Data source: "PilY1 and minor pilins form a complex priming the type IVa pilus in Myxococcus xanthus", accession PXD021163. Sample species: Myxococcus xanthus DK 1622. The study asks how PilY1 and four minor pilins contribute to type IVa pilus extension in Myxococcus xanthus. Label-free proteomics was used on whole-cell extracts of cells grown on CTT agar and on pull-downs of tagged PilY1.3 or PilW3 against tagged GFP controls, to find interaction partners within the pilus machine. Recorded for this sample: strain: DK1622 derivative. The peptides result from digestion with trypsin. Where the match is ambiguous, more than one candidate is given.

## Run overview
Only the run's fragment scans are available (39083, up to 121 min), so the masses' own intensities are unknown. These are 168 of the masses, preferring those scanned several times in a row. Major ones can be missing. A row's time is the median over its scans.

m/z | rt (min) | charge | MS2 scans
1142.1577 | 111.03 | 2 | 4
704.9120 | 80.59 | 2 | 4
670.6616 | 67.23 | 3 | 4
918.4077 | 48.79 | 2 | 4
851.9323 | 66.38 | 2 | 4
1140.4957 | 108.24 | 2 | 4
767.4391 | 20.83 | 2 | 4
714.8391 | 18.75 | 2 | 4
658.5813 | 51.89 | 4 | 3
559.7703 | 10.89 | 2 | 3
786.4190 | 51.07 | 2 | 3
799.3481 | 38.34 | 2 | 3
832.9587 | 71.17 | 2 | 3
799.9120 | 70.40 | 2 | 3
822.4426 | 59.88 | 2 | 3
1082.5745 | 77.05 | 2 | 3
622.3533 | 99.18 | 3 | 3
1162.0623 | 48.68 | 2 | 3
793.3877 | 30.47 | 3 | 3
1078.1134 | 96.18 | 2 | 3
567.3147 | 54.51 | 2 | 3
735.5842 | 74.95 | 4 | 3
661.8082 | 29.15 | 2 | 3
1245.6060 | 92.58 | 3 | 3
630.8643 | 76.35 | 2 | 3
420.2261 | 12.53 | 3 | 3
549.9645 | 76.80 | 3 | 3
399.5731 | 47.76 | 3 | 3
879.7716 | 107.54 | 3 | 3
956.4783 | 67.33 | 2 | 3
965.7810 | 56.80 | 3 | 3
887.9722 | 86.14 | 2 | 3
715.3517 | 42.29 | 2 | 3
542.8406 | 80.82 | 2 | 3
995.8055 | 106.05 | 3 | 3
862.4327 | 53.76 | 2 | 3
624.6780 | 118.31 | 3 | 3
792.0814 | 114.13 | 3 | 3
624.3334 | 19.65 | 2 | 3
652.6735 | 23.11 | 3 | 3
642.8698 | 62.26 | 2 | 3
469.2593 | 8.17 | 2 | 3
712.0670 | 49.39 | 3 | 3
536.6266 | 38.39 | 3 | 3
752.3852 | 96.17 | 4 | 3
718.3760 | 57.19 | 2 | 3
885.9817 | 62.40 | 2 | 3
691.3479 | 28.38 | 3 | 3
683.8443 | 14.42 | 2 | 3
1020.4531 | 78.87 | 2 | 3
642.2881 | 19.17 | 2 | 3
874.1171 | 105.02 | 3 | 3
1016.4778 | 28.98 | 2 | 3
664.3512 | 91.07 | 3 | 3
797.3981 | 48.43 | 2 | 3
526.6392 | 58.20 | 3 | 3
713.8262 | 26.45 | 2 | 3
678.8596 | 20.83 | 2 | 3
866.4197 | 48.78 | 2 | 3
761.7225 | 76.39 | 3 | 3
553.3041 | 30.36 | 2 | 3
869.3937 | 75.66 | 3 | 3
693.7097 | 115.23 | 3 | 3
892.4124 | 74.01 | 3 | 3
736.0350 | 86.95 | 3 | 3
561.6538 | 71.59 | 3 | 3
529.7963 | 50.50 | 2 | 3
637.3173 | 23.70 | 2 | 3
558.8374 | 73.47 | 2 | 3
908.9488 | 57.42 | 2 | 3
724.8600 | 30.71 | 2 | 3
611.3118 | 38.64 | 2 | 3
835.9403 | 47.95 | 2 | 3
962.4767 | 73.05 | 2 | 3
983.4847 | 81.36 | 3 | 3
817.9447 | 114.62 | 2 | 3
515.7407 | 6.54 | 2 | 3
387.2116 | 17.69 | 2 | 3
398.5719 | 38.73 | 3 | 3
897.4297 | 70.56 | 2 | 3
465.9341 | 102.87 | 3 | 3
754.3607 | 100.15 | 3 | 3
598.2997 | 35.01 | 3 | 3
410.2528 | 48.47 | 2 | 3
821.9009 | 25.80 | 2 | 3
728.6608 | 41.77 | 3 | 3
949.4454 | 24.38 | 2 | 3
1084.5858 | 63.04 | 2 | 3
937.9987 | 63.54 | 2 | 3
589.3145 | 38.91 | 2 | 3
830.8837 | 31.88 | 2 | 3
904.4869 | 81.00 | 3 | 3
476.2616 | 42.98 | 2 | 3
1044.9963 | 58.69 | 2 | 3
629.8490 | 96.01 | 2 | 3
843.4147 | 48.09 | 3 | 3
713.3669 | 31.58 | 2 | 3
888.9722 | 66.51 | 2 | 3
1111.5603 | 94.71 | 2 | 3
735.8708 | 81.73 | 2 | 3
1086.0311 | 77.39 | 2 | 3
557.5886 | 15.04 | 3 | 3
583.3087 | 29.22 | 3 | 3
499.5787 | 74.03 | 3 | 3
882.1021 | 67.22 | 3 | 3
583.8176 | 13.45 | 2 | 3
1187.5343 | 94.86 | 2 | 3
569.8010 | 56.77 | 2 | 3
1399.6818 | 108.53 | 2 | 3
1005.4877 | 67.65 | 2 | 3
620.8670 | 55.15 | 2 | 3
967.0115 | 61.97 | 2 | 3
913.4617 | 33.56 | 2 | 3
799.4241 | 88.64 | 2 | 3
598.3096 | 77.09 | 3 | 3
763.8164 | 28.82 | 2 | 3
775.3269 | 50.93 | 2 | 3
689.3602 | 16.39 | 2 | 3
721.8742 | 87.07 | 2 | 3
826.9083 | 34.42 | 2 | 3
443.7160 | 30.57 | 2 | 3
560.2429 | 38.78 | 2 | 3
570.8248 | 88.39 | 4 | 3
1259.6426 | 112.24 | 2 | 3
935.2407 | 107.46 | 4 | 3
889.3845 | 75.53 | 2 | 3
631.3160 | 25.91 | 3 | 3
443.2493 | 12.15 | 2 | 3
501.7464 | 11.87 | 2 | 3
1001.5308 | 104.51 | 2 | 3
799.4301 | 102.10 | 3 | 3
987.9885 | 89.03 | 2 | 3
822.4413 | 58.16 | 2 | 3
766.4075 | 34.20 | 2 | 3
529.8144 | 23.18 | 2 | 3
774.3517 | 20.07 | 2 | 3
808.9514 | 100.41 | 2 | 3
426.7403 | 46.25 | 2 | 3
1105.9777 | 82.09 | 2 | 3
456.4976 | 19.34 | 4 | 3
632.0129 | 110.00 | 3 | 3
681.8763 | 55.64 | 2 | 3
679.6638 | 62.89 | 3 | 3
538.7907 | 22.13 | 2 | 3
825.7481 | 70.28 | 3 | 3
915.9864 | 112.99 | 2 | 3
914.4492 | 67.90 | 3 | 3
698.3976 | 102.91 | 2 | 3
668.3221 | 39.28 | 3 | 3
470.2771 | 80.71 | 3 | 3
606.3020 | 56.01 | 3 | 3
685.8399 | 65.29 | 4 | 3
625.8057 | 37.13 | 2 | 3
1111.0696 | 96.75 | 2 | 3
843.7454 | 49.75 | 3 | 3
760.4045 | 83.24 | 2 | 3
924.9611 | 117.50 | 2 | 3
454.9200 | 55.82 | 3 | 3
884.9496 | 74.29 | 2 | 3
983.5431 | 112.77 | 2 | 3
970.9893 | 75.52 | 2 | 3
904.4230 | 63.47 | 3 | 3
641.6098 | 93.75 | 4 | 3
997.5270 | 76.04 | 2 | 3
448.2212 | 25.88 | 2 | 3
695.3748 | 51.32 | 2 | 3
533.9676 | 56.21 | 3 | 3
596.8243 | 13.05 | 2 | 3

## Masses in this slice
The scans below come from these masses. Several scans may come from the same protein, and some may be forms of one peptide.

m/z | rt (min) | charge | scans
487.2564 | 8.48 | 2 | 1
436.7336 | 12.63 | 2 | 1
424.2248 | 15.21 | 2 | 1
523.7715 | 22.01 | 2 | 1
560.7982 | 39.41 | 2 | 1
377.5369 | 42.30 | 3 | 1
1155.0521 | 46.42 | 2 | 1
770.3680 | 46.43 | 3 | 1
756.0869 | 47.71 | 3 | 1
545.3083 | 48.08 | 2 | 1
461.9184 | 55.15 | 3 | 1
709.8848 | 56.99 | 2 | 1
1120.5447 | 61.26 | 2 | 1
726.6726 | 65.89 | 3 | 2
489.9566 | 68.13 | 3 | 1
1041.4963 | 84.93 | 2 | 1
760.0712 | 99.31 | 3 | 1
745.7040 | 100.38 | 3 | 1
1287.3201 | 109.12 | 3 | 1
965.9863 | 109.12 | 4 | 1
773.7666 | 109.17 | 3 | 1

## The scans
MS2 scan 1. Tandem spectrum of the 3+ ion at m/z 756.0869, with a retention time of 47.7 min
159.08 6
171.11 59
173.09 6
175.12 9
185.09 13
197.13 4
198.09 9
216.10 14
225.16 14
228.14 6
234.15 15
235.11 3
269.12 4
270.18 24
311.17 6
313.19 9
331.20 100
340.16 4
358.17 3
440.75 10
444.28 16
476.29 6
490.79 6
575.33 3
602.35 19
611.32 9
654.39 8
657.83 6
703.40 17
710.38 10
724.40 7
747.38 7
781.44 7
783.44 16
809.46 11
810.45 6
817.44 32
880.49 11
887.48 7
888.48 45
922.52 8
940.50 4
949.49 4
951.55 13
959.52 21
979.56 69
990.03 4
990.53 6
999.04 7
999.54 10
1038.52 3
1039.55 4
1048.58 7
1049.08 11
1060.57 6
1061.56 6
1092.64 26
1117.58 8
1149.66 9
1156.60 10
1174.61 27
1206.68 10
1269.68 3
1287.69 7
Likeliest peptide: VAVVEREPVLGGTAANTGTLPSK
Probability: 0.99
Source protein: Soluble pyridine nucleotide transhydrogenase (sthA, Q1D9P2)
Peak assignments: 159.08 [internal GT], 171.11 [b2], 173.09 [internal TA], 185.09 [internal PS], 197.13 [internal PV], 198.09 [internal NT-H2O], 216.10 [internal NT], 228.14 [internal LGG], 234.15 [y2], 270.18 [b3], 313.19 [y3-H2O], 331.20 [y3], 358.17 [internal TAAN], 440.75 [b8(2+)], 444.28 [y4], 575.33 [b11(2+)], 602.35 [y6], 703.40 [y7], 783.44 [b7], 817.44 [y8], 880.49 [b8], 888.48 [y9], 940.50 [y19-H2O(2+)], 959.52 [y10], 979.56 [b9], 990.03 [y20-H2O(2+)], 990.53 [y20-NH3(2+)], 999.04 [y20(2+)], 999.54 [y20(2+)+i], 1048.58 [y21(2+)], 1049.08 [y21(2+)+i], 1060.57 [y11], 1092.64 [b10], 1117.58 [y12], 1149.66 [b11], 1156.60 [y13-H2O], 1174.61 [y13], 1206.68 [b12], 1269.68 [y14-H2O], 1287.69 [y14]

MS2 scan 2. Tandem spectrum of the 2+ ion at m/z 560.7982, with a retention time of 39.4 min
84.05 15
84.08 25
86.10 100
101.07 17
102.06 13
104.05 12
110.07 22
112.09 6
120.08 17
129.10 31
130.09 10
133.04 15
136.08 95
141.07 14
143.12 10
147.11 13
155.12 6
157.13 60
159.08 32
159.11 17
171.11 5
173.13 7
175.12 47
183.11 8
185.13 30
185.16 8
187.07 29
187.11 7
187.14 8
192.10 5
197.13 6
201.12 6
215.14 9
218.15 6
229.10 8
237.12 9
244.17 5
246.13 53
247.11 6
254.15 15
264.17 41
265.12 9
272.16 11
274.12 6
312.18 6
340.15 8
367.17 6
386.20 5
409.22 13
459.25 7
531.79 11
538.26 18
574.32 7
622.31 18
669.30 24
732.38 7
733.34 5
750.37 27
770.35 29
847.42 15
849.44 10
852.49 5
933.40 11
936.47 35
Likeliest peptide: ALSVQYFHR
Probability: 0.99
Source protein: Uncharacterized protein (MXAN_0193, Q1DFU8)
Peak assignments: 84.05 [Q-NH3 immonium], 86.10 [L/I immonium], 101.07 [Q immonium], 110.07 [H immonium], 112.09 [R-NH3 immonium], 120.08 [F immonium], 136.08 [Y immonium], 157.13 [a2], 159.11 [internal SV-CO], 173.13 [internal LS-CO], 175.12 [y1], 183.11 [internal LS-H2O], 185.13 [b2], 187.11 [internal SV], 201.12 [internal LS], 244.17 [a3], 254.15 [b3-H2O], 272.16 [b3], 312.18 [y2], 367.17 [y5-NH3(2+)], 459.25 [y3], 622.31 [y4], 733.34 [y5-NH3], 750.37 [y5], 849.44 [y6], 936.47 [y7]
Probably co-isolated: GEYTMEFSR (2+, m/z 560.24): 187.07 [b2], 409.22 [y3], 538.26 [y4], 669.30 [y5], 770.35 [y6]

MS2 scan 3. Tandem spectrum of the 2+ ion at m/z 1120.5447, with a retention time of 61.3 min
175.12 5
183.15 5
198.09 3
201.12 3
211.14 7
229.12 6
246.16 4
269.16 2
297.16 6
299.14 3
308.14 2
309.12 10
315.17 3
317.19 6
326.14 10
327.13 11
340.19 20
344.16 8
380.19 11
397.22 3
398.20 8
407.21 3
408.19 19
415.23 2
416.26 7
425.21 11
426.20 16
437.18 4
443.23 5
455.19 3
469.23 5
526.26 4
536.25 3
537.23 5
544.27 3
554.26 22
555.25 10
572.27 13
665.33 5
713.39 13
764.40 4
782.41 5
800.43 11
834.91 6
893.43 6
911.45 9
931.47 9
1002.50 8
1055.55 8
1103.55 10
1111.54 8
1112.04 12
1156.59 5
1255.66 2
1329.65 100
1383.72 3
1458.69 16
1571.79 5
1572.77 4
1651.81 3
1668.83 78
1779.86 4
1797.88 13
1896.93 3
Likeliest peptide: QGGTVEPLEPETAMSPAEVAAR
Probability: 0.99
Source protein: Peptidase family M22, nonpeptidase-like protein (MXAN_2559, Q1D995)
Peak assignments: 175.12 [y1], 183.15 [internal PL-CO], 201.12 [internal TV], 211.14 [internal PL], 229.12 [internal VE], 246.16 [y2], 315.17 [internal GGTV], 317.19 [y3], 326.14 [b4-H2O], 327.13 [b4-NH3], 340.19 [internal EPL], 344.16 [b4], 415.23 [a5], 416.26 [y4], 425.21 [b5-H2O], 426.20 [b5-NH3], 443.23 [b5], 469.23 [internal EPLE], 544.27 [a6], 554.26 [b6-H2O], 555.25 [b6-NH3], 572.27 [b6], 665.33 [y13(2+)], 713.39 [y7], 764.40 [b8-H2O], 782.41 [b8], 800.43 [y8], 834.91 [y16(2+)], 893.43 [b9-H2O], 911.45 [b9], 931.47 [y9], 1002.50 [y10], 1103.55 [y11], 1111.54 [precursor-H2O(2+)], 1112.04 [precursor-NH3(2+)], 1329.65 [y13], 1458.69 [y14], 1651.81 [y16-NH3], 1668.83 [y16], 1779.86 [y17-H2O], 1797.88 [y17], 1896.93 [y18]

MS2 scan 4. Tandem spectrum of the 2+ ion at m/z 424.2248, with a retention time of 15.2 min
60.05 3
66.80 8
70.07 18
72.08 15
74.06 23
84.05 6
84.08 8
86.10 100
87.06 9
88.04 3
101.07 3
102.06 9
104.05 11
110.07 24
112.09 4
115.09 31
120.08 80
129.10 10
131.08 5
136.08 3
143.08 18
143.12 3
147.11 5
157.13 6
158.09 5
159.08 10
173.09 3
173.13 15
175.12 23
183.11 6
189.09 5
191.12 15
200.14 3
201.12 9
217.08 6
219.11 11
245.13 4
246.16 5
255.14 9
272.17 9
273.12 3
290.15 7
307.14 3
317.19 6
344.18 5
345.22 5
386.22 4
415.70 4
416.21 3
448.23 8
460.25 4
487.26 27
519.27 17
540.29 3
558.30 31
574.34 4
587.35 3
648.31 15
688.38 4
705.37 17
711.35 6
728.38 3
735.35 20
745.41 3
Likeliest peptide: AAFATNPR
Probability: 0.99
Source protein: Soluble pyridine nucleotide transhydrogenase (sthA, Q1D9P2)
Peak assignments: 70.07 [P immonium], 74.06 [T immonium], 87.06 [N immonium], 112.09 [R-NH3 immonium], 115.09 [a2], 120.08 [F immonium], 143.08 [b2], 158.09 [y1-NH3], 175.12 [y1], 255.14 [y2-NH3], 272.17 [y2], 290.15 [b3], 344.18 [y6-H2O(2+)], 386.22 [y3], 487.26 [y4], 540.29 [y5-H2O], 558.30 [y5], 705.37 [y6]

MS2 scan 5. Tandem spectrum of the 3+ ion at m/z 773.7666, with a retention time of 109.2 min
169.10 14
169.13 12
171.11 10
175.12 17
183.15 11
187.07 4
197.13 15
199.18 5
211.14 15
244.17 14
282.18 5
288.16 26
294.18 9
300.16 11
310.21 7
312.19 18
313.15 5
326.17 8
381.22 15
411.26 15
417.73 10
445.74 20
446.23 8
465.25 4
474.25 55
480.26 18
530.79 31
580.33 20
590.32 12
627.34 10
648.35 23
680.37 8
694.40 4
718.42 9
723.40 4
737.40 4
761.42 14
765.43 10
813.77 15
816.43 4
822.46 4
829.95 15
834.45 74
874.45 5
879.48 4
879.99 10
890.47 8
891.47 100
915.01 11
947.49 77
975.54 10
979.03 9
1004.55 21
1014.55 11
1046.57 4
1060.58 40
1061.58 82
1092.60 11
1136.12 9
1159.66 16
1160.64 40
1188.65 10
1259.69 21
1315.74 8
Likeliest peptide: HGATLPALEGLVVGLGPGSFTGLR
Probability: 0.99
Source protein: Peptidase family M22, nonpeptidase-like protein (MXAN_2559, Q1D995)
Peak assignments: 169.10 [internal PA], 171.11 [internal GL], 175.12 [y1], 183.15 [internal LP-CO], 187.07 [internal EG], 211.14 [internal LP], 282.18 [internal LPA], 294.18 [internal TLP-H2O], 300.16 [internal LEG], 312.19 [internal TLP], 381.22 [b8(2+)], 417.73 [y8(2+)], 445.74 [b9(2+)], 446.23 [y9(2+)], 465.25 [b10-H2O(2+)], 474.25 [b10(2+)], 480.26 [b5], 530.79 [b11(2+)], 580.33 [b12(2+)], 648.35 [b7], 680.37 [y6], 737.40 [y7], 761.42 [b8], 816.43 [y8-H2O], 834.45 [y8], 890.47 [b9], 891.47 [y9], 947.49 [b10], 979.03 [b21-H2O(2+)], 1004.55 [y10], 1060.58 [b11], 1061.58 [y11], 1159.66 [b12], 1160.64 [y12], 1315.74 [b14]

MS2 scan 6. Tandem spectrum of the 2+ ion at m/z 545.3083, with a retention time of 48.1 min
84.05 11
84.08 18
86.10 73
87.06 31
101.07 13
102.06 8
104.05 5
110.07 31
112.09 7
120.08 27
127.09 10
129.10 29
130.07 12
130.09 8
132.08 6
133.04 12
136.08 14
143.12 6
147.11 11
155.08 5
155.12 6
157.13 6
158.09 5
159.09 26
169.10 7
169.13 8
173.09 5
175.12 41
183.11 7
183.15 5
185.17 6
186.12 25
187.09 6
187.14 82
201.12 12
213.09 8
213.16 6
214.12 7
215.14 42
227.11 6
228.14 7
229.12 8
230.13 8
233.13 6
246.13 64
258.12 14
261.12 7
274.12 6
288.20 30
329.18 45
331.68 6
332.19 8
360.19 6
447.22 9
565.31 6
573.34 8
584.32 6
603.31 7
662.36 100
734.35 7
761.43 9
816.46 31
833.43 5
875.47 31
Likeliest peptide: TLNVPYVAGR
Probability: 0.99
Source protein: Soluble pyridine nucleotide transhydrogenase (sthA, Q1D9P2)
Peak assignments: 86.10 [L/I immonium], 87.06 [N immonium], 112.09 [R-NH3 immonium], 136.08 [Y immonium], 158.09 [y1-NH3], 175.12 [y1], 186.12 [internal NV-CO], 187.14 [a2], 214.12 [internal NV], 215.14 [b2], 228.14 [internal LN], 233.13 [internal PY-CO], 261.12 [internal PY], 329.18 [b3], 331.68 [y6(2+)], 360.19 [internal VPY], 565.31 [y5], 662.36 [y6], 761.43 [y7], 875.47 [y8]

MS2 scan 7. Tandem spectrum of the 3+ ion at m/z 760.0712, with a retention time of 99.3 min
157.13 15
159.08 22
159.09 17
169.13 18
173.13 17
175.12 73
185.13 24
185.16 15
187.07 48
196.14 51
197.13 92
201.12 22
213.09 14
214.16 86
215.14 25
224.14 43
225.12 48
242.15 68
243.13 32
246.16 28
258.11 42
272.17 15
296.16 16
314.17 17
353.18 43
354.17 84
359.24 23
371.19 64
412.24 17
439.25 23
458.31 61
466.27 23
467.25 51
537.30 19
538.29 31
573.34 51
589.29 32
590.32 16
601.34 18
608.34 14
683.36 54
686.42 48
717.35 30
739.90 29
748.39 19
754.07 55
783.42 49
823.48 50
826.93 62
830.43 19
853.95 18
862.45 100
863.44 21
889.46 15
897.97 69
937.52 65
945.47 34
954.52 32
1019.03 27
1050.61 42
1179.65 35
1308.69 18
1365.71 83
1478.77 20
Likeliest peptide: QLELAASSLGEELNHLDVLAR
Probability: 0.99
Source protein: Uncharacterized protein (MXAN_0193, Q1DFU8)
Peak assignments: 157.13 [internal LA-CO], 159.08 [internal AS], 173.13 [internal SL-CO], 175.12 [y1], 185.13 [internal LA], 187.07 [internal GE], 201.12 [internal SL], 214.16 [a2], 215.14 [internal LE-CO], 224.14 [b2-H2O], 225.12 [b2-NH3], 242.15 [b2], 243.13 [internal LE], 246.16 [y2], 296.16 [internal ELA-H2O], 314.17 [internal ELA], 353.18 [b3-H2O], 354.17 [b3-NH3], 359.24 [y3], 371.19 [b3], 412.24 [y7(2+)], 458.31 [y4], 466.27 [b4-H2O], 467.25 [b4-NH3], 537.30 [b5-H2O], 538.29 [b5-NH3], 573.34 [y5], 608.34 [b6-H2O], 683.36 [y12(2+)], 686.42 [y6], 739.90 [y13(2+)], 754.07 [precursor-H2O(3+)], 783.42 [y14(2+)], 823.48 [y7], 826.93 [y15(2+)], 853.95 [y16-NH3(2+)], 862.45 [y16(2+)], 889.46 [y17-NH3(2+)], 897.97 [y17(2+)], 937.52 [y8], 954.52 [y18(2+)], 1019.03 [y19(2+)], 1050.61 [y9], 1179.65 [y10], 1308.69 [y11], 1365.71 [y12]

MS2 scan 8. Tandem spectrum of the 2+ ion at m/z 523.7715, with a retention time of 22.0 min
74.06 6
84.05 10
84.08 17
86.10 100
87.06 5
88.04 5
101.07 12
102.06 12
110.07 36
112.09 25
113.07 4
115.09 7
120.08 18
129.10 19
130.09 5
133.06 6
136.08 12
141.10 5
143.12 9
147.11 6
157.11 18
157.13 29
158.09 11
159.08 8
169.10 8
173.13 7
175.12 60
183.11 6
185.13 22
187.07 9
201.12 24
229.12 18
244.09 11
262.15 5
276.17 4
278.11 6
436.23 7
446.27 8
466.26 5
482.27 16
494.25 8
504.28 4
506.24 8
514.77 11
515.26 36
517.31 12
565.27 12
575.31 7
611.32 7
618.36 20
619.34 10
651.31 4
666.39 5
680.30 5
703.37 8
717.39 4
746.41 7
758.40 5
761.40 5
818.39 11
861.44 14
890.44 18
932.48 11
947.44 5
Likeliest peptide: RPLDEFNR
Probability: 0.99
Source protein: Insulinase family protein (HNV28_19520, A0A7Y4MSC5)
Peak assignments: 84.05 [E-H2O immonium], 86.10 [L/I immonium], 87.06 [N immonium], 88.04 [D immonium], 102.06 [E immonium], 112.09 [R-NH3 immonium], 120.08 [F immonium], 157.11 [y1-H2O], 158.09 [y1-NH3], 175.12 [y1], 436.23 [y3], 482.27 [b4], 514.77 [precursor-H2O(2+)], 515.26 [precursor-NH3(2+)], 565.27 [y4], 611.32 [b5], 680.30 [y5], 890.44 [y7]
Probably co-isolated: LADQTASALR (2+, m/z 523.29): 185.13 [b2], 446.27 [y4], 517.31 [y5], 618.36 [y6], 746.41 [y7], 861.44 [y8], 932.48 [y9]

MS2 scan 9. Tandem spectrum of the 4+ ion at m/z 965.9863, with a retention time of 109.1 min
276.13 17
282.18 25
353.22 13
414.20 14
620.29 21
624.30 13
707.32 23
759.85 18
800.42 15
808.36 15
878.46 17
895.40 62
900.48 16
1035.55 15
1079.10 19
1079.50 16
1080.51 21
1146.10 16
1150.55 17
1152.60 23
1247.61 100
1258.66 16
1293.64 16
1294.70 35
Likeliest peptide: GQVEVGPTYQTALPHIYAVGDVIGFPALASTSMDQAR with an M+1 precursor
Probability: 0.65
Alternative assignments: GQVEVGPTYQ[Deamidated]TALPHIYAVGDVIGFPALASTSMDQAR - 0.25; something else - 0.10
The 1 Da shift has two readings: isotope or deamidation.
Source protein: Soluble pyridine nucleotide transhydrogenase (sthA, Q1D9P2)
Peak assignments for the leading candidate: 282.18 [internal ALP], 353.22 [internal PALA], 414.20 [b4], 620.29 [y5], 624.30 [y12(2+)], 707.32 [y6], 808.36 [y7], 895.40 [y8], 1079.50 [y10], 1080.51 [y10+i], 1150.55 [y11], 1247.61 [y12], 1258.66 [y24(2+)]

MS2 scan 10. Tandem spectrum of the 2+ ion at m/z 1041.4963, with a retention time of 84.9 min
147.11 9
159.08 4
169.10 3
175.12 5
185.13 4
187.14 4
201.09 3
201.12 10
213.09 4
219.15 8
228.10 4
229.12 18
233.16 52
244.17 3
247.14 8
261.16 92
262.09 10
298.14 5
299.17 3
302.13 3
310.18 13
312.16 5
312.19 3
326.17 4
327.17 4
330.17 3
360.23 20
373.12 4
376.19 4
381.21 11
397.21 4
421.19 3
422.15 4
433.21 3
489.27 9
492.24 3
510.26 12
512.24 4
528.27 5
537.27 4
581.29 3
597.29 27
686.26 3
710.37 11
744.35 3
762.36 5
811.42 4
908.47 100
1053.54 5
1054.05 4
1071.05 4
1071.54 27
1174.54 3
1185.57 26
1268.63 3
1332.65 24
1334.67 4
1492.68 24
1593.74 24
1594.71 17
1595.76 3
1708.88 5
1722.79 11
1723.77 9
Likeliest peptide: LFVETC[Carbamidomethyl]FNYPTLSEAYK
Probability: 0.99
Source protein: Soluble pyridine nucleotide transhydrogenase (sthA, Q1D9P2)
Peak assignments: 147.11 [y1], 201.09 [internal EA], 201.12 [internal LS], 219.15 [internal FV-CO], 229.12 [internal VE], 233.16 [a2], 247.14 [internal FV], 261.16 [b2], 262.09 [internal TC[Carbamidomethyl]], 310.18 [y2], 312.16 [internal VET-H2O], 312.19 [internal PTL], 330.17 [internal VET], 360.23 [b3], 376.19 [internal FVE], 381.21 [y3], 422.15 [internal C[Carbamidomethyl]FN], 489.27 [b4], 492.24 [y4-H2O], 510.26 [y4], 528.27 [internal PTLSE], 597.29 [y5], 710.37 [y6], 811.42 [y7], 908.47 [y8], 1053.54 [y9-H2O], 1071.54 [y9], 1174.54 [b9], 1185.57 [y10], 1332.65 [y11], 1492.68 [y12], 1593.74 [y13], 1722.79 [y14]

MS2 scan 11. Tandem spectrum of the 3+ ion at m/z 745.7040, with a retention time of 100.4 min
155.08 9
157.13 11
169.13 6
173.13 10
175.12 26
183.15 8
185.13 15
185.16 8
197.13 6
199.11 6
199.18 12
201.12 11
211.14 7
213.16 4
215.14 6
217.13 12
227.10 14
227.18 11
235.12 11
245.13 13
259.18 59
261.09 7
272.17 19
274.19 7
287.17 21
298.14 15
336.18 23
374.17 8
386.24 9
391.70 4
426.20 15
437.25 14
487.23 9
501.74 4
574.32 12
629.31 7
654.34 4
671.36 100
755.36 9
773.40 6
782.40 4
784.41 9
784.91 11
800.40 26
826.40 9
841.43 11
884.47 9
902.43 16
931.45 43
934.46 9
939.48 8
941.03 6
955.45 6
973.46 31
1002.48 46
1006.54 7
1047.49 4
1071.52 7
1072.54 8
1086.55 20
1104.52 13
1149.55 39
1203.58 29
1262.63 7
Likeliest peptide: FPEAQSLEALFAMEPHYVR
Probability: 0.99
Source protein: Peptidase family M22, nonpeptidase-like protein (MXAN_2559, Q1D995)
Peak assignments: 157.13 [internal AL-CO], 173.13 [internal SL-CO], 175.12 [y1], 185.13 [internal AL], 199.11 [internal PE-CO], 201.12 [internal SL], 217.13 [a2], 227.10 [internal PE], 235.12 [internal PH], 245.13 [b2], 261.09 [internal ME], 274.19 [y2], 298.14 [internal PEA], 336.18 [y5(2+)], 374.17 [b3], 391.70 [y6-H2O(2+)], 426.20 [internal PEAQ], 437.25 [y3], 501.74 [y8(2+)], 574.32 [y4], 654.34 [y5-NH3], 671.36 [y5], 782.40 [y6-H2O], 800.40 [y6], 902.43 [b8], 931.45 [y7], 955.45 [b9-H2O], 973.46 [b9], 1002.48 [y8], 1086.55 [b10], 1149.55 [y9], 1262.63 [y10]

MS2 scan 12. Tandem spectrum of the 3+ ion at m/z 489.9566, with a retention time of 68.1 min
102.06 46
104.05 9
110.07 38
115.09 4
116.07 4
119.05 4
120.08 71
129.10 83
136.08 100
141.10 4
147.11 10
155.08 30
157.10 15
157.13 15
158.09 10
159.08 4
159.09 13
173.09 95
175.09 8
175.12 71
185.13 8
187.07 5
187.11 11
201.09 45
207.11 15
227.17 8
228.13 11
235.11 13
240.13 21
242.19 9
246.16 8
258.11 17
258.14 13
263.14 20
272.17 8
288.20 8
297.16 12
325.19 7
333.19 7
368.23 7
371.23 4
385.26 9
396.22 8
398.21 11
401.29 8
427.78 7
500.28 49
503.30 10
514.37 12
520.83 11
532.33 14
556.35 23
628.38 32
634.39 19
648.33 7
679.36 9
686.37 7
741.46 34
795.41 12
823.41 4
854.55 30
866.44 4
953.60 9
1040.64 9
Likeliest peptide: AEGVASVLLKPLDR
Probability: 0.99
Source protein: Polyketide synthase (MXAN_3936, Q1D5F7)
Peak assignments: 102.06 [E immonium], 158.09 [y1-NH3], 173.09 [a2], 175.12 [y1], 201.09 [b2], 228.13 [internal GVA], 240.13 [internal VAS-H2O], 258.11 [b3], 258.14 [internal VAS], 371.23 [y6(2+)], 427.78 [y7(2+)], 500.28 [y4], 520.83 [y9(2+)], 556.35 [y10(2+)], 628.38 [y5], 634.39 [y12(2+)], 741.46 [y6], 854.55 [y7]

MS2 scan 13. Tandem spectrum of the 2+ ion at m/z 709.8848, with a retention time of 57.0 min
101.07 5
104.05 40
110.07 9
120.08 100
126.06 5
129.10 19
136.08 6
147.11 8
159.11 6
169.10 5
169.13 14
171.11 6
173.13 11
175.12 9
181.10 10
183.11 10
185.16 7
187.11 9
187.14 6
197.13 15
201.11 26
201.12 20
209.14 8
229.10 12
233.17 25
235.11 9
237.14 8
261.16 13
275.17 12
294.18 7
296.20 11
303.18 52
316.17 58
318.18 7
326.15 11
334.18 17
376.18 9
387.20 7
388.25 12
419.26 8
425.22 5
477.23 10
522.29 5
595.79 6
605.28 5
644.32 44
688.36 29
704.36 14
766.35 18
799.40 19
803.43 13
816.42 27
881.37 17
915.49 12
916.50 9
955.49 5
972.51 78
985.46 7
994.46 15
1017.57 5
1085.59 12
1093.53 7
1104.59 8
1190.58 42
Likeliest peptide: VSFIGVQGNELGAK
Probability: 0.99
Source protein: Uncharacterized protein (MXAN_0193, Q1DFU8)
Peak assignments: 101.07 [Q immonium], 120.08 [F immonium], 129.10 [y1-H2O], 147.11 [y1], 159.11 [a2], 169.10 [b2-H2O], 171.11 [internal IG], 187.11 [b2], 201.12 [y2-NH3], 233.17 [internal FI-CO], 235.11 [internal SF], 261.16 [internal FI], 275.17 [y3], 316.17 [b3-H2O], 318.18 [internal FIG], 334.18 [b3], 388.25 [y4], 688.36 [y7], 799.40 [y8-NH3], 816.42 [y8], 915.49 [y9], 955.49 [y10-NH3], 972.51 [y10], 1085.59 [y11]
Probably co-isolated: MPPVIDGFSGDQR (2+, m/z 709.84): 175.12 [y1], 229.10 [b2], 303.18 [y2], 326.15 [b3], 425.22 [b4], 766.35 [y7], 881.37 [y8], 994.46 [y9], 1093.53 [y10], 1190.58 [y11]

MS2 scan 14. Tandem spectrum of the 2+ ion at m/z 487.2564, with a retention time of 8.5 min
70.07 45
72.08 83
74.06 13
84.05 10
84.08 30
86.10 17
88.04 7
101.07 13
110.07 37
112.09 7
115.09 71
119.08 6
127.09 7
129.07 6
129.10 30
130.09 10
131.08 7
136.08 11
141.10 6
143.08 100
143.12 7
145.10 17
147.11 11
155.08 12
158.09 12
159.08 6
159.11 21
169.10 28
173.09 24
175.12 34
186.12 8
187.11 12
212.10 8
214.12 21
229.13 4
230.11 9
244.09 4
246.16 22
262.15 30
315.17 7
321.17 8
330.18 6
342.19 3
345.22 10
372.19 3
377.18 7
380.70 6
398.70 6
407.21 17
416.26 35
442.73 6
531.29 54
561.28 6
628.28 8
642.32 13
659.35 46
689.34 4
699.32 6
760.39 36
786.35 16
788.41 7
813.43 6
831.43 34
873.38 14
Likeliest peptide: AAATQDAVAR
Probability: 0.99
Source protein: Uncharacterized protein (MXAN_0193, Q1DFU8)
Peak assignments: 72.08 [V immonium], 74.06 [T immonium], 84.05 [Q-NH3 immonium], 88.04 [D immonium], 101.07 [Q immonium], 112.09 [R-NH3 immonium], 115.09 [a2], 143.08 [b2], 145.10 [internal AT-CO], 155.08 [internal AT-H2O], 158.09 [y1-NH3], 173.09 [internal AT], 175.12 [y1], 186.12 [a3], 212.10 [internal TQ-H2O], 214.12 [b3], 229.13 [y2-NH3], 230.11 [internal TQ], 244.09 [internal QD], 246.16 [y2], 315.17 [b4], 321.17 [y6-H2O(2+)], 330.18 [y6(2+)], 345.22 [y3], 372.19 [y7-NH3(2+)], 380.70 [y7(2+)], 407.21 [y8-H2O(2+)], 416.26 [y4], 442.73 [y9-H2O(2+)], 531.29 [y5], 642.32 [y6-NH3], 659.35 [y6], 760.39 [y7], 813.43 [y8-H2O], 831.43 [y8]

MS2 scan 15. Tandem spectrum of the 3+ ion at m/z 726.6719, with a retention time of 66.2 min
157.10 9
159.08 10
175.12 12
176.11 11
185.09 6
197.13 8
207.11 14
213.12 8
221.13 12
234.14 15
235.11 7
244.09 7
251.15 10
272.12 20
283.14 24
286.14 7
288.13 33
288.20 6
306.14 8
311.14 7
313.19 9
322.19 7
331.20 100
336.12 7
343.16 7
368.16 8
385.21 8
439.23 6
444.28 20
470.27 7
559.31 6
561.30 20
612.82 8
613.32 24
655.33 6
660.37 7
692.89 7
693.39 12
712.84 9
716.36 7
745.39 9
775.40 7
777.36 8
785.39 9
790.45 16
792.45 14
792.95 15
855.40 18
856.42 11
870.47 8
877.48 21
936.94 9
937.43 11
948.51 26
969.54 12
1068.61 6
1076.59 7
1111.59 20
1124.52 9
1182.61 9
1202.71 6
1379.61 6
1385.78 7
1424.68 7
Likeliest peptide: unknown

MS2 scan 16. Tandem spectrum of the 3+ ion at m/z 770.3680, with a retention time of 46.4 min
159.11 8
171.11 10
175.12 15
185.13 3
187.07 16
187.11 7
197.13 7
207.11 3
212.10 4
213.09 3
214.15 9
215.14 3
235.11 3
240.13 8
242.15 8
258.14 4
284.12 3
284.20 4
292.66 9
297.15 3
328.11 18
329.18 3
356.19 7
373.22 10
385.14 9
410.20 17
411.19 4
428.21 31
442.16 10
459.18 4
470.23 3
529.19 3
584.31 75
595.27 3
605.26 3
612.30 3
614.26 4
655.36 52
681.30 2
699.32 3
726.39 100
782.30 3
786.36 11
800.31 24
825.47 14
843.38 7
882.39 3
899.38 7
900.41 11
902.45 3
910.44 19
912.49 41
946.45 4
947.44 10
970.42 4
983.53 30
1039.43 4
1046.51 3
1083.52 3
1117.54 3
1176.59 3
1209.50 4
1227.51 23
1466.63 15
Likeliest peptide: QLGEPSSSGGPDDVASVAAPNPTR
Probability: 0.90
Source protein: Uncharacterized protein (MXAN_0193, Q1DFU8)
Peak assignments: 159.11 [internal SV-CO], 171.11 [internal LG], 175.12 [y1], 187.07 [internal GE], 187.11 [internal SV], 212.10 [internal PN], 213.09 [internal PD], 214.15 [a2], 240.13 [internal AAP], 242.15 [b2], 258.14 [internal VAS], 284.12 [internal GEP], 292.66 [y5(2+)], 328.11 [internal PDD], 329.18 [internal ASVA], 356.19 [y3-NH3], 373.22 [y3], 385.14 [internal GPDD], 410.20 [b4-H2O], 411.19 [b4-NH3], 428.21 [b4], 470.23 [y4-NH3], 584.31 [y5], 595.27 [b6-NH3], 612.30 [b6], 655.36 [y6], 726.39 [y7], 786.36 [b8], 843.38 [b9], 882.39 [b10-H2O], 900.41 [b10], 912.49 [y9], 983.53 [y10], 1209.50 [b13-H2O], 1227.51 [b13], 1466.63 [b16-H2O]

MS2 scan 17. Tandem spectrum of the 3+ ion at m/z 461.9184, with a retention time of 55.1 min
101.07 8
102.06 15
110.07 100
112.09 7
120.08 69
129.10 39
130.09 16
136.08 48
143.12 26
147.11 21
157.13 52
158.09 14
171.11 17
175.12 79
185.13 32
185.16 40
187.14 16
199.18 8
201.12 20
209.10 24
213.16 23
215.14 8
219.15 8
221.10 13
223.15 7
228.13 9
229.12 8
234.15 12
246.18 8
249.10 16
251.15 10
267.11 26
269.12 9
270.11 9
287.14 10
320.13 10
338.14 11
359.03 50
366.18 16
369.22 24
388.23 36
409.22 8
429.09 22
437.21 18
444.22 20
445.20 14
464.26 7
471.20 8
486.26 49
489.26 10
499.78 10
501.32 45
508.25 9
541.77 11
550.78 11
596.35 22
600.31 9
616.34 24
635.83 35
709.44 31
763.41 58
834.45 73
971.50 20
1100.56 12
Likeliest peptide: IAVEHAFDLGGVR
Probability: 0.99
Source protein: Soluble pyridine nucleotide transhydrogenase (sthA, Q1D9P2)
Peak assignments: 102.06 [E immonium], 110.07 [H immonium], 112.09 [R-NH3 immonium], 120.08 [F immonium], 143.12 [internal AV-CO], 157.13 [a2], 158.09 [y1-NH3], 171.11 [internal AV], 175.12 [y1], 185.13 [b2], 201.12 [internal VE-CO], 209.10 [internal HA], 228.13 [internal LGG], 229.12 [internal VE], 249.10 [internal EH-H2O], 267.11 [internal EH], 320.13 [internal EHA-H2O], 338.14 [internal EHA], 366.18 [internal VEH], 388.23 [y4], 409.22 [y8-NH3(2+)], 437.21 [internal AVEH], 471.20 [internal HAFD], 486.26 [y9(2+)], 501.32 [y5], 541.77 [y10-H2O(2+)], 550.78 [y10(2+)], 600.31 [y11(2+)], 616.34 [y6], 635.83 [y12(2+)], 763.41 [y7], 834.45 [y8], 971.50 [y9], 1100.56 [y10]

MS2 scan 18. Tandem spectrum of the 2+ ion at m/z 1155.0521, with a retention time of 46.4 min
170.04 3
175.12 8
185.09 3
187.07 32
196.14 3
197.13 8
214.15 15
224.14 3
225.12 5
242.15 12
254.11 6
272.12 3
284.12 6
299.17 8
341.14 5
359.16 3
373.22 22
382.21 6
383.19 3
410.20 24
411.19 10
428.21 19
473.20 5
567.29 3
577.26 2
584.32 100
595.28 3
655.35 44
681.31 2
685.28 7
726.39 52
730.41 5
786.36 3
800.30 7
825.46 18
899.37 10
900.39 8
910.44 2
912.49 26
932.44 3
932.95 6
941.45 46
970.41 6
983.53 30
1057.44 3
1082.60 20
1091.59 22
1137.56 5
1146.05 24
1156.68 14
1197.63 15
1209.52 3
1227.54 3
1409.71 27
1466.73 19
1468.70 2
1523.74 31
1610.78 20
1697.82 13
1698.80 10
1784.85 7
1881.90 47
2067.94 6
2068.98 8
The same neutral mass as scan 16, at another charge and at about the same time. The peaks in common include scan 16's b8, y1, y3, y5, y6, y7, y9 and y10.
Likeliest peptide: QLGEPSSSGGPDDVASVAAPNPTR
Probability: 0.99
Source protein: Uncharacterized protein (MXAN_0193, Q1DFU8)
Peak assignments: 175.12 [y1], 185.09 [internal PS], 187.07 [internal GE], 214.15 [a2], 224.14 [b2-H2O], 225.12 [b2-NH3], 242.15 [b2], 254.11 [internal PSS-H2O], 272.12 [internal PSS], 284.12 [internal GEP], 299.17 [b3], 359.16 [internal PSSS], 373.22 [y3], 410.20 [b4-H2O], 411.19 [b4-NH3], 428.21 [b4], 473.20 [internal PSSSGG], 567.29 [y5-NH3], 584.32 [y5], 595.28 [b6-NH3], 655.35 [y6], 681.31 [b7-H2O], 726.39 [y7], 786.36 [b8], 825.46 [y8], 912.49 [y9], 932.44 [y20-H2O(2+)], 932.95 [y20-NH3(2+)], 941.45 [y20(2+)], 983.53 [y10], 1082.60 [y11], 1146.05 [precursor-H2O(2+)], 1197.63 [y12], 1209.52 [b13-H2O], 1409.71 [y14], 1466.73 [y15], 1523.74 [y16], 1610.78 [y17], 1697.82 [y18], 1784.85 [y19], 1881.90 [y20], 2067.94 [y22]

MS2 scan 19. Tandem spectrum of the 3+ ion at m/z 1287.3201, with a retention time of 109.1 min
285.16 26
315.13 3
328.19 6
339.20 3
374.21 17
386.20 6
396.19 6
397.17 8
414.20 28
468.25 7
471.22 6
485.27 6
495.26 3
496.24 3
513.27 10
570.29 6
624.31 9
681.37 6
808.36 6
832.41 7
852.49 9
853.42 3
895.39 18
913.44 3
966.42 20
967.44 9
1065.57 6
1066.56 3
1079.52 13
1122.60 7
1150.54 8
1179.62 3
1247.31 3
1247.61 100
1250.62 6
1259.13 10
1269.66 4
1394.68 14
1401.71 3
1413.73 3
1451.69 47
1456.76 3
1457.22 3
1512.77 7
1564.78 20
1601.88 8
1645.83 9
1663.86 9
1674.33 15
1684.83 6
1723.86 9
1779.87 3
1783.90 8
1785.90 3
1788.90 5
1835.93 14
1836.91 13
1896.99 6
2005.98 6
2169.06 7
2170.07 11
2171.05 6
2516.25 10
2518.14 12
Likeliest peptide: GQVEVGPTYQTALPHIYAVGDVIGFPALASTSMDQAR
Probability: 0.98
Source protein: Soluble pyridine nucleotide transhydrogenase (sthA, Q1D9P2)
Peak assignments: 285.16 [b3], 315.13 [internal DQA], 328.19 [internal VEV], 374.21 [y3], 386.20 [a4], 396.19 [b4-H2O], 397.17 [b4-NH3], 414.20 [b4], 485.27 [a5], 495.26 [b5-H2O], 496.24 [b5-NH3], 513.27 [b5], 570.29 [b6], 624.31 [y12(2+)], 681.37 [internal PHIYAV], 808.36 [y7], 832.41 [y16(2+)], 895.39 [y8], 913.44 [b9-H2O], 966.42 [y9], 1079.52 [y10], 1150.54 [y11], 1247.61 [y12], 1394.68 [y13], 1451.69 [y14], 1456.76 [y28-NH3(2+)], 1564.78 [y15], 1645.83 [y31(2+)], 1663.86 [y16], 1674.33 [y32(2+)], 1723.86 [y33(2+)], 1779.87 [y34-NH3(2+)], 1835.93 [y18], 1836.91 [b17-H2O], 2005.98 [y20], 2169.06 [y21], 2170.07 [y21+i], 2516.25 [y24]

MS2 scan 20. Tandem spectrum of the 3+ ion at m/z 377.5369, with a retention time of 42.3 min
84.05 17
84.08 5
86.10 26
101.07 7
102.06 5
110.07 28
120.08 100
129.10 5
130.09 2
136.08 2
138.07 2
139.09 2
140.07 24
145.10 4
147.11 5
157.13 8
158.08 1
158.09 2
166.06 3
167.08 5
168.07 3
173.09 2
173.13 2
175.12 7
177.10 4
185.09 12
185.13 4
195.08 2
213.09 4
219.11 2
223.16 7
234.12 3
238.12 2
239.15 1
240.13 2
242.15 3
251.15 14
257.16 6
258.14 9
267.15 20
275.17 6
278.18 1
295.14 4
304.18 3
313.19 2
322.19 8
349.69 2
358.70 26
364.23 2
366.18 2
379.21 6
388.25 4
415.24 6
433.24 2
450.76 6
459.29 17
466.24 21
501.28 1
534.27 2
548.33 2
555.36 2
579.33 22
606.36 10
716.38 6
Likeliest peptide: ETALHLSGFR
Probability: 0.99
Source protein: Soluble pyridine nucleotide transhydrogenase (sthA, Q1D9P2)
Peak assignments: 84.05 [E-H2O immonium], 86.10 [L/I immonium], 102.06 [a1], 110.07 [H immonium], 120.08 [F immonium], 145.10 [internal TA-CO], 157.13 [internal AL-CO], 158.09 [y1-NH3], 173.09 [internal TA], 175.12 [y1], 185.13 [internal AL], 213.09 [b2-H2O], 223.16 [internal LH-CO], 240.13 [internal LSG-H2O], 251.15 [internal LH], 258.14 [internal LSG], 304.18 [y2-H2O], 322.19 [y2], 349.69 [y6-H2O(2+)], 358.70 [y6(2+)], 364.23 [internal LHL], 379.21 [y3], 415.24 [y7(2+)], 450.76 [y8(2+)], 466.24 [y4], 501.28 [y9(2+)], 534.27 [b5-H2O], 579.33 [y5], 716.38 [y6]

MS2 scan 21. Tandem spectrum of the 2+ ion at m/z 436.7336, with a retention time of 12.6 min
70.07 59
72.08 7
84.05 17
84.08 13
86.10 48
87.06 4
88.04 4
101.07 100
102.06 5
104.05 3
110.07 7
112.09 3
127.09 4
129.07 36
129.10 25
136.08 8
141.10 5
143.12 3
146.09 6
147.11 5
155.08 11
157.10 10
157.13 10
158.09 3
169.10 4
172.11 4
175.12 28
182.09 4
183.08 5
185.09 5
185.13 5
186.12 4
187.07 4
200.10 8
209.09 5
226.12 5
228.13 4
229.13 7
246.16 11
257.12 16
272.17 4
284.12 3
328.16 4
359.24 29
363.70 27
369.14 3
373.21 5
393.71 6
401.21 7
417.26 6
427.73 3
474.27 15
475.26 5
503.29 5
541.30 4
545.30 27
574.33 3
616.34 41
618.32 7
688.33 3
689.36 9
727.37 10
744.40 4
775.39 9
Likeliest peptide: GAQAADLAR
Probability: 0.99
Source protein: Uncharacterized protein (MXAN_0193, Q1DFU8)
Peak assignments: 84.05 [Q-NH3 immonium], 86.10 [L/I immonium], 88.04 [D immonium], 101.07 [a2], 112.09 [R-NH3 immonium], 129.07 [b2], 157.13 [internal LA-CO], 158.09 [y1-NH3], 172.11 [internal AQ-CO], 175.12 [y1], 185.13 [internal LA], 187.07 [internal AD], 200.10 [internal AQ], 229.13 [a3], 246.16 [y2], 257.12 [b3], 328.16 [b4], 359.24 [y3], 363.70 [y7-H2O(2+)], 427.73 [precursor-H2O(2+)], 474.27 [y4], 545.30 [y5], 616.34 [y6], 727.37 [y7-NH3], 744.40 [y7]

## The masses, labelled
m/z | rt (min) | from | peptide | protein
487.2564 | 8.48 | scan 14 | AAATQDAVAR | Uncharacterized protein (Q1DFU8)
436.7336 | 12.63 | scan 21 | GAQAADLAR | Uncharacterized protein (Q1DFU8)
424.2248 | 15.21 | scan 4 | AAFATNPR | sthA
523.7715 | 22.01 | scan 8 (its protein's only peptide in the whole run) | RPLDEFNR | Insulinase family protein (A0A7Y4MSC5) (rests on one peptide)
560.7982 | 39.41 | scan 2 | ALSVQYFHR | Uncharacterized protein (Q1DFU8)
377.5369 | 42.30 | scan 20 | ETALHLSGFR | sthA
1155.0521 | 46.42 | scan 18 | QLGEPSSSGGPDDVASVAAPNPTR | Uncharacterized protein (Q1DFU8)
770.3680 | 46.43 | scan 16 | QLGEPSSSGGPDDVASVAAPNPTR | Uncharacterized protein (Q1DFU8)
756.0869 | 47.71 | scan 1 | VAVVEREPVLGGTAANTGTLPSK | sthA
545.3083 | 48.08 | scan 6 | TLNVPYVAGR | sthA
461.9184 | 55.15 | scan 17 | IAVEHAFDLGGVR | sthA
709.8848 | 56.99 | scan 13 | VSFIGVQGNELGAK | Uncharacterized protein (Q1DFU8)
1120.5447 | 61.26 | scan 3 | QGGTVEPLEPETAMSPAEVAAR | Peptidase family M22, nonpeptidase-like protein (Q1D995)
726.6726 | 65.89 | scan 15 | unassigned | -
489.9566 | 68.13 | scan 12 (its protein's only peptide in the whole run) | AEGVASVLLKPLDR | Polyketide synthase (Q1D5F7) (rests on one peptide)
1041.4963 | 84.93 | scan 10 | LFVETC[Carbamidomethyl]FNYPTLSEAYK | sthA
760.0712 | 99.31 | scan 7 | QLELAASSLGEELNHLDVLAR | Uncharacterized protein (Q1DFU8)
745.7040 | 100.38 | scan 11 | FPEAQSLEALFAMEPHYVR | Peptidase family M22, nonpeptidase-like protein (Q1D995)
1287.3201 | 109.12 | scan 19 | GQVEVGPTYQTALPHIYAVGDVIGFPALASTSMDQAR | sthA
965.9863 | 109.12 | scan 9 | GQVEVGPTYQTALPHIYAVGDVIGFPALASTSMDQAR with an M+1 precursor (uncertain) | sthA
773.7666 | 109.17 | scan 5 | HGATLPALEGLVVGLGPGSFTGLR | Peptidase family M22, nonpeptidase-like protein (Q1D995)

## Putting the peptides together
- Scans 1, 4, 6, 9, 10, 17, 19 and 20: 7 peptides of Soluble pyridine nucleotide transhydrogenase (sthA, Q1D9P2). These scans cover residues 29-51, 55-64, 292-341, 369-386 and 437-453 of its 467 residues.
- Scans 2, 7, 13, 14, 16, 18 and 21: 6 peptides of Uncharacterized protein (MXAN_0193, Q1DFU8). These scans cover residues 2-10, 263-272, 274-294, 315-337 and 341-364 of its 367 residues.
- Scans 3, 5 and 11: 3 peptides of Peptidase family M22, nonpeptidase-like protein (MXAN_2559, Q1D995). These scans cover residues 64-87, 142-163 and 212-230 of its 255 residues.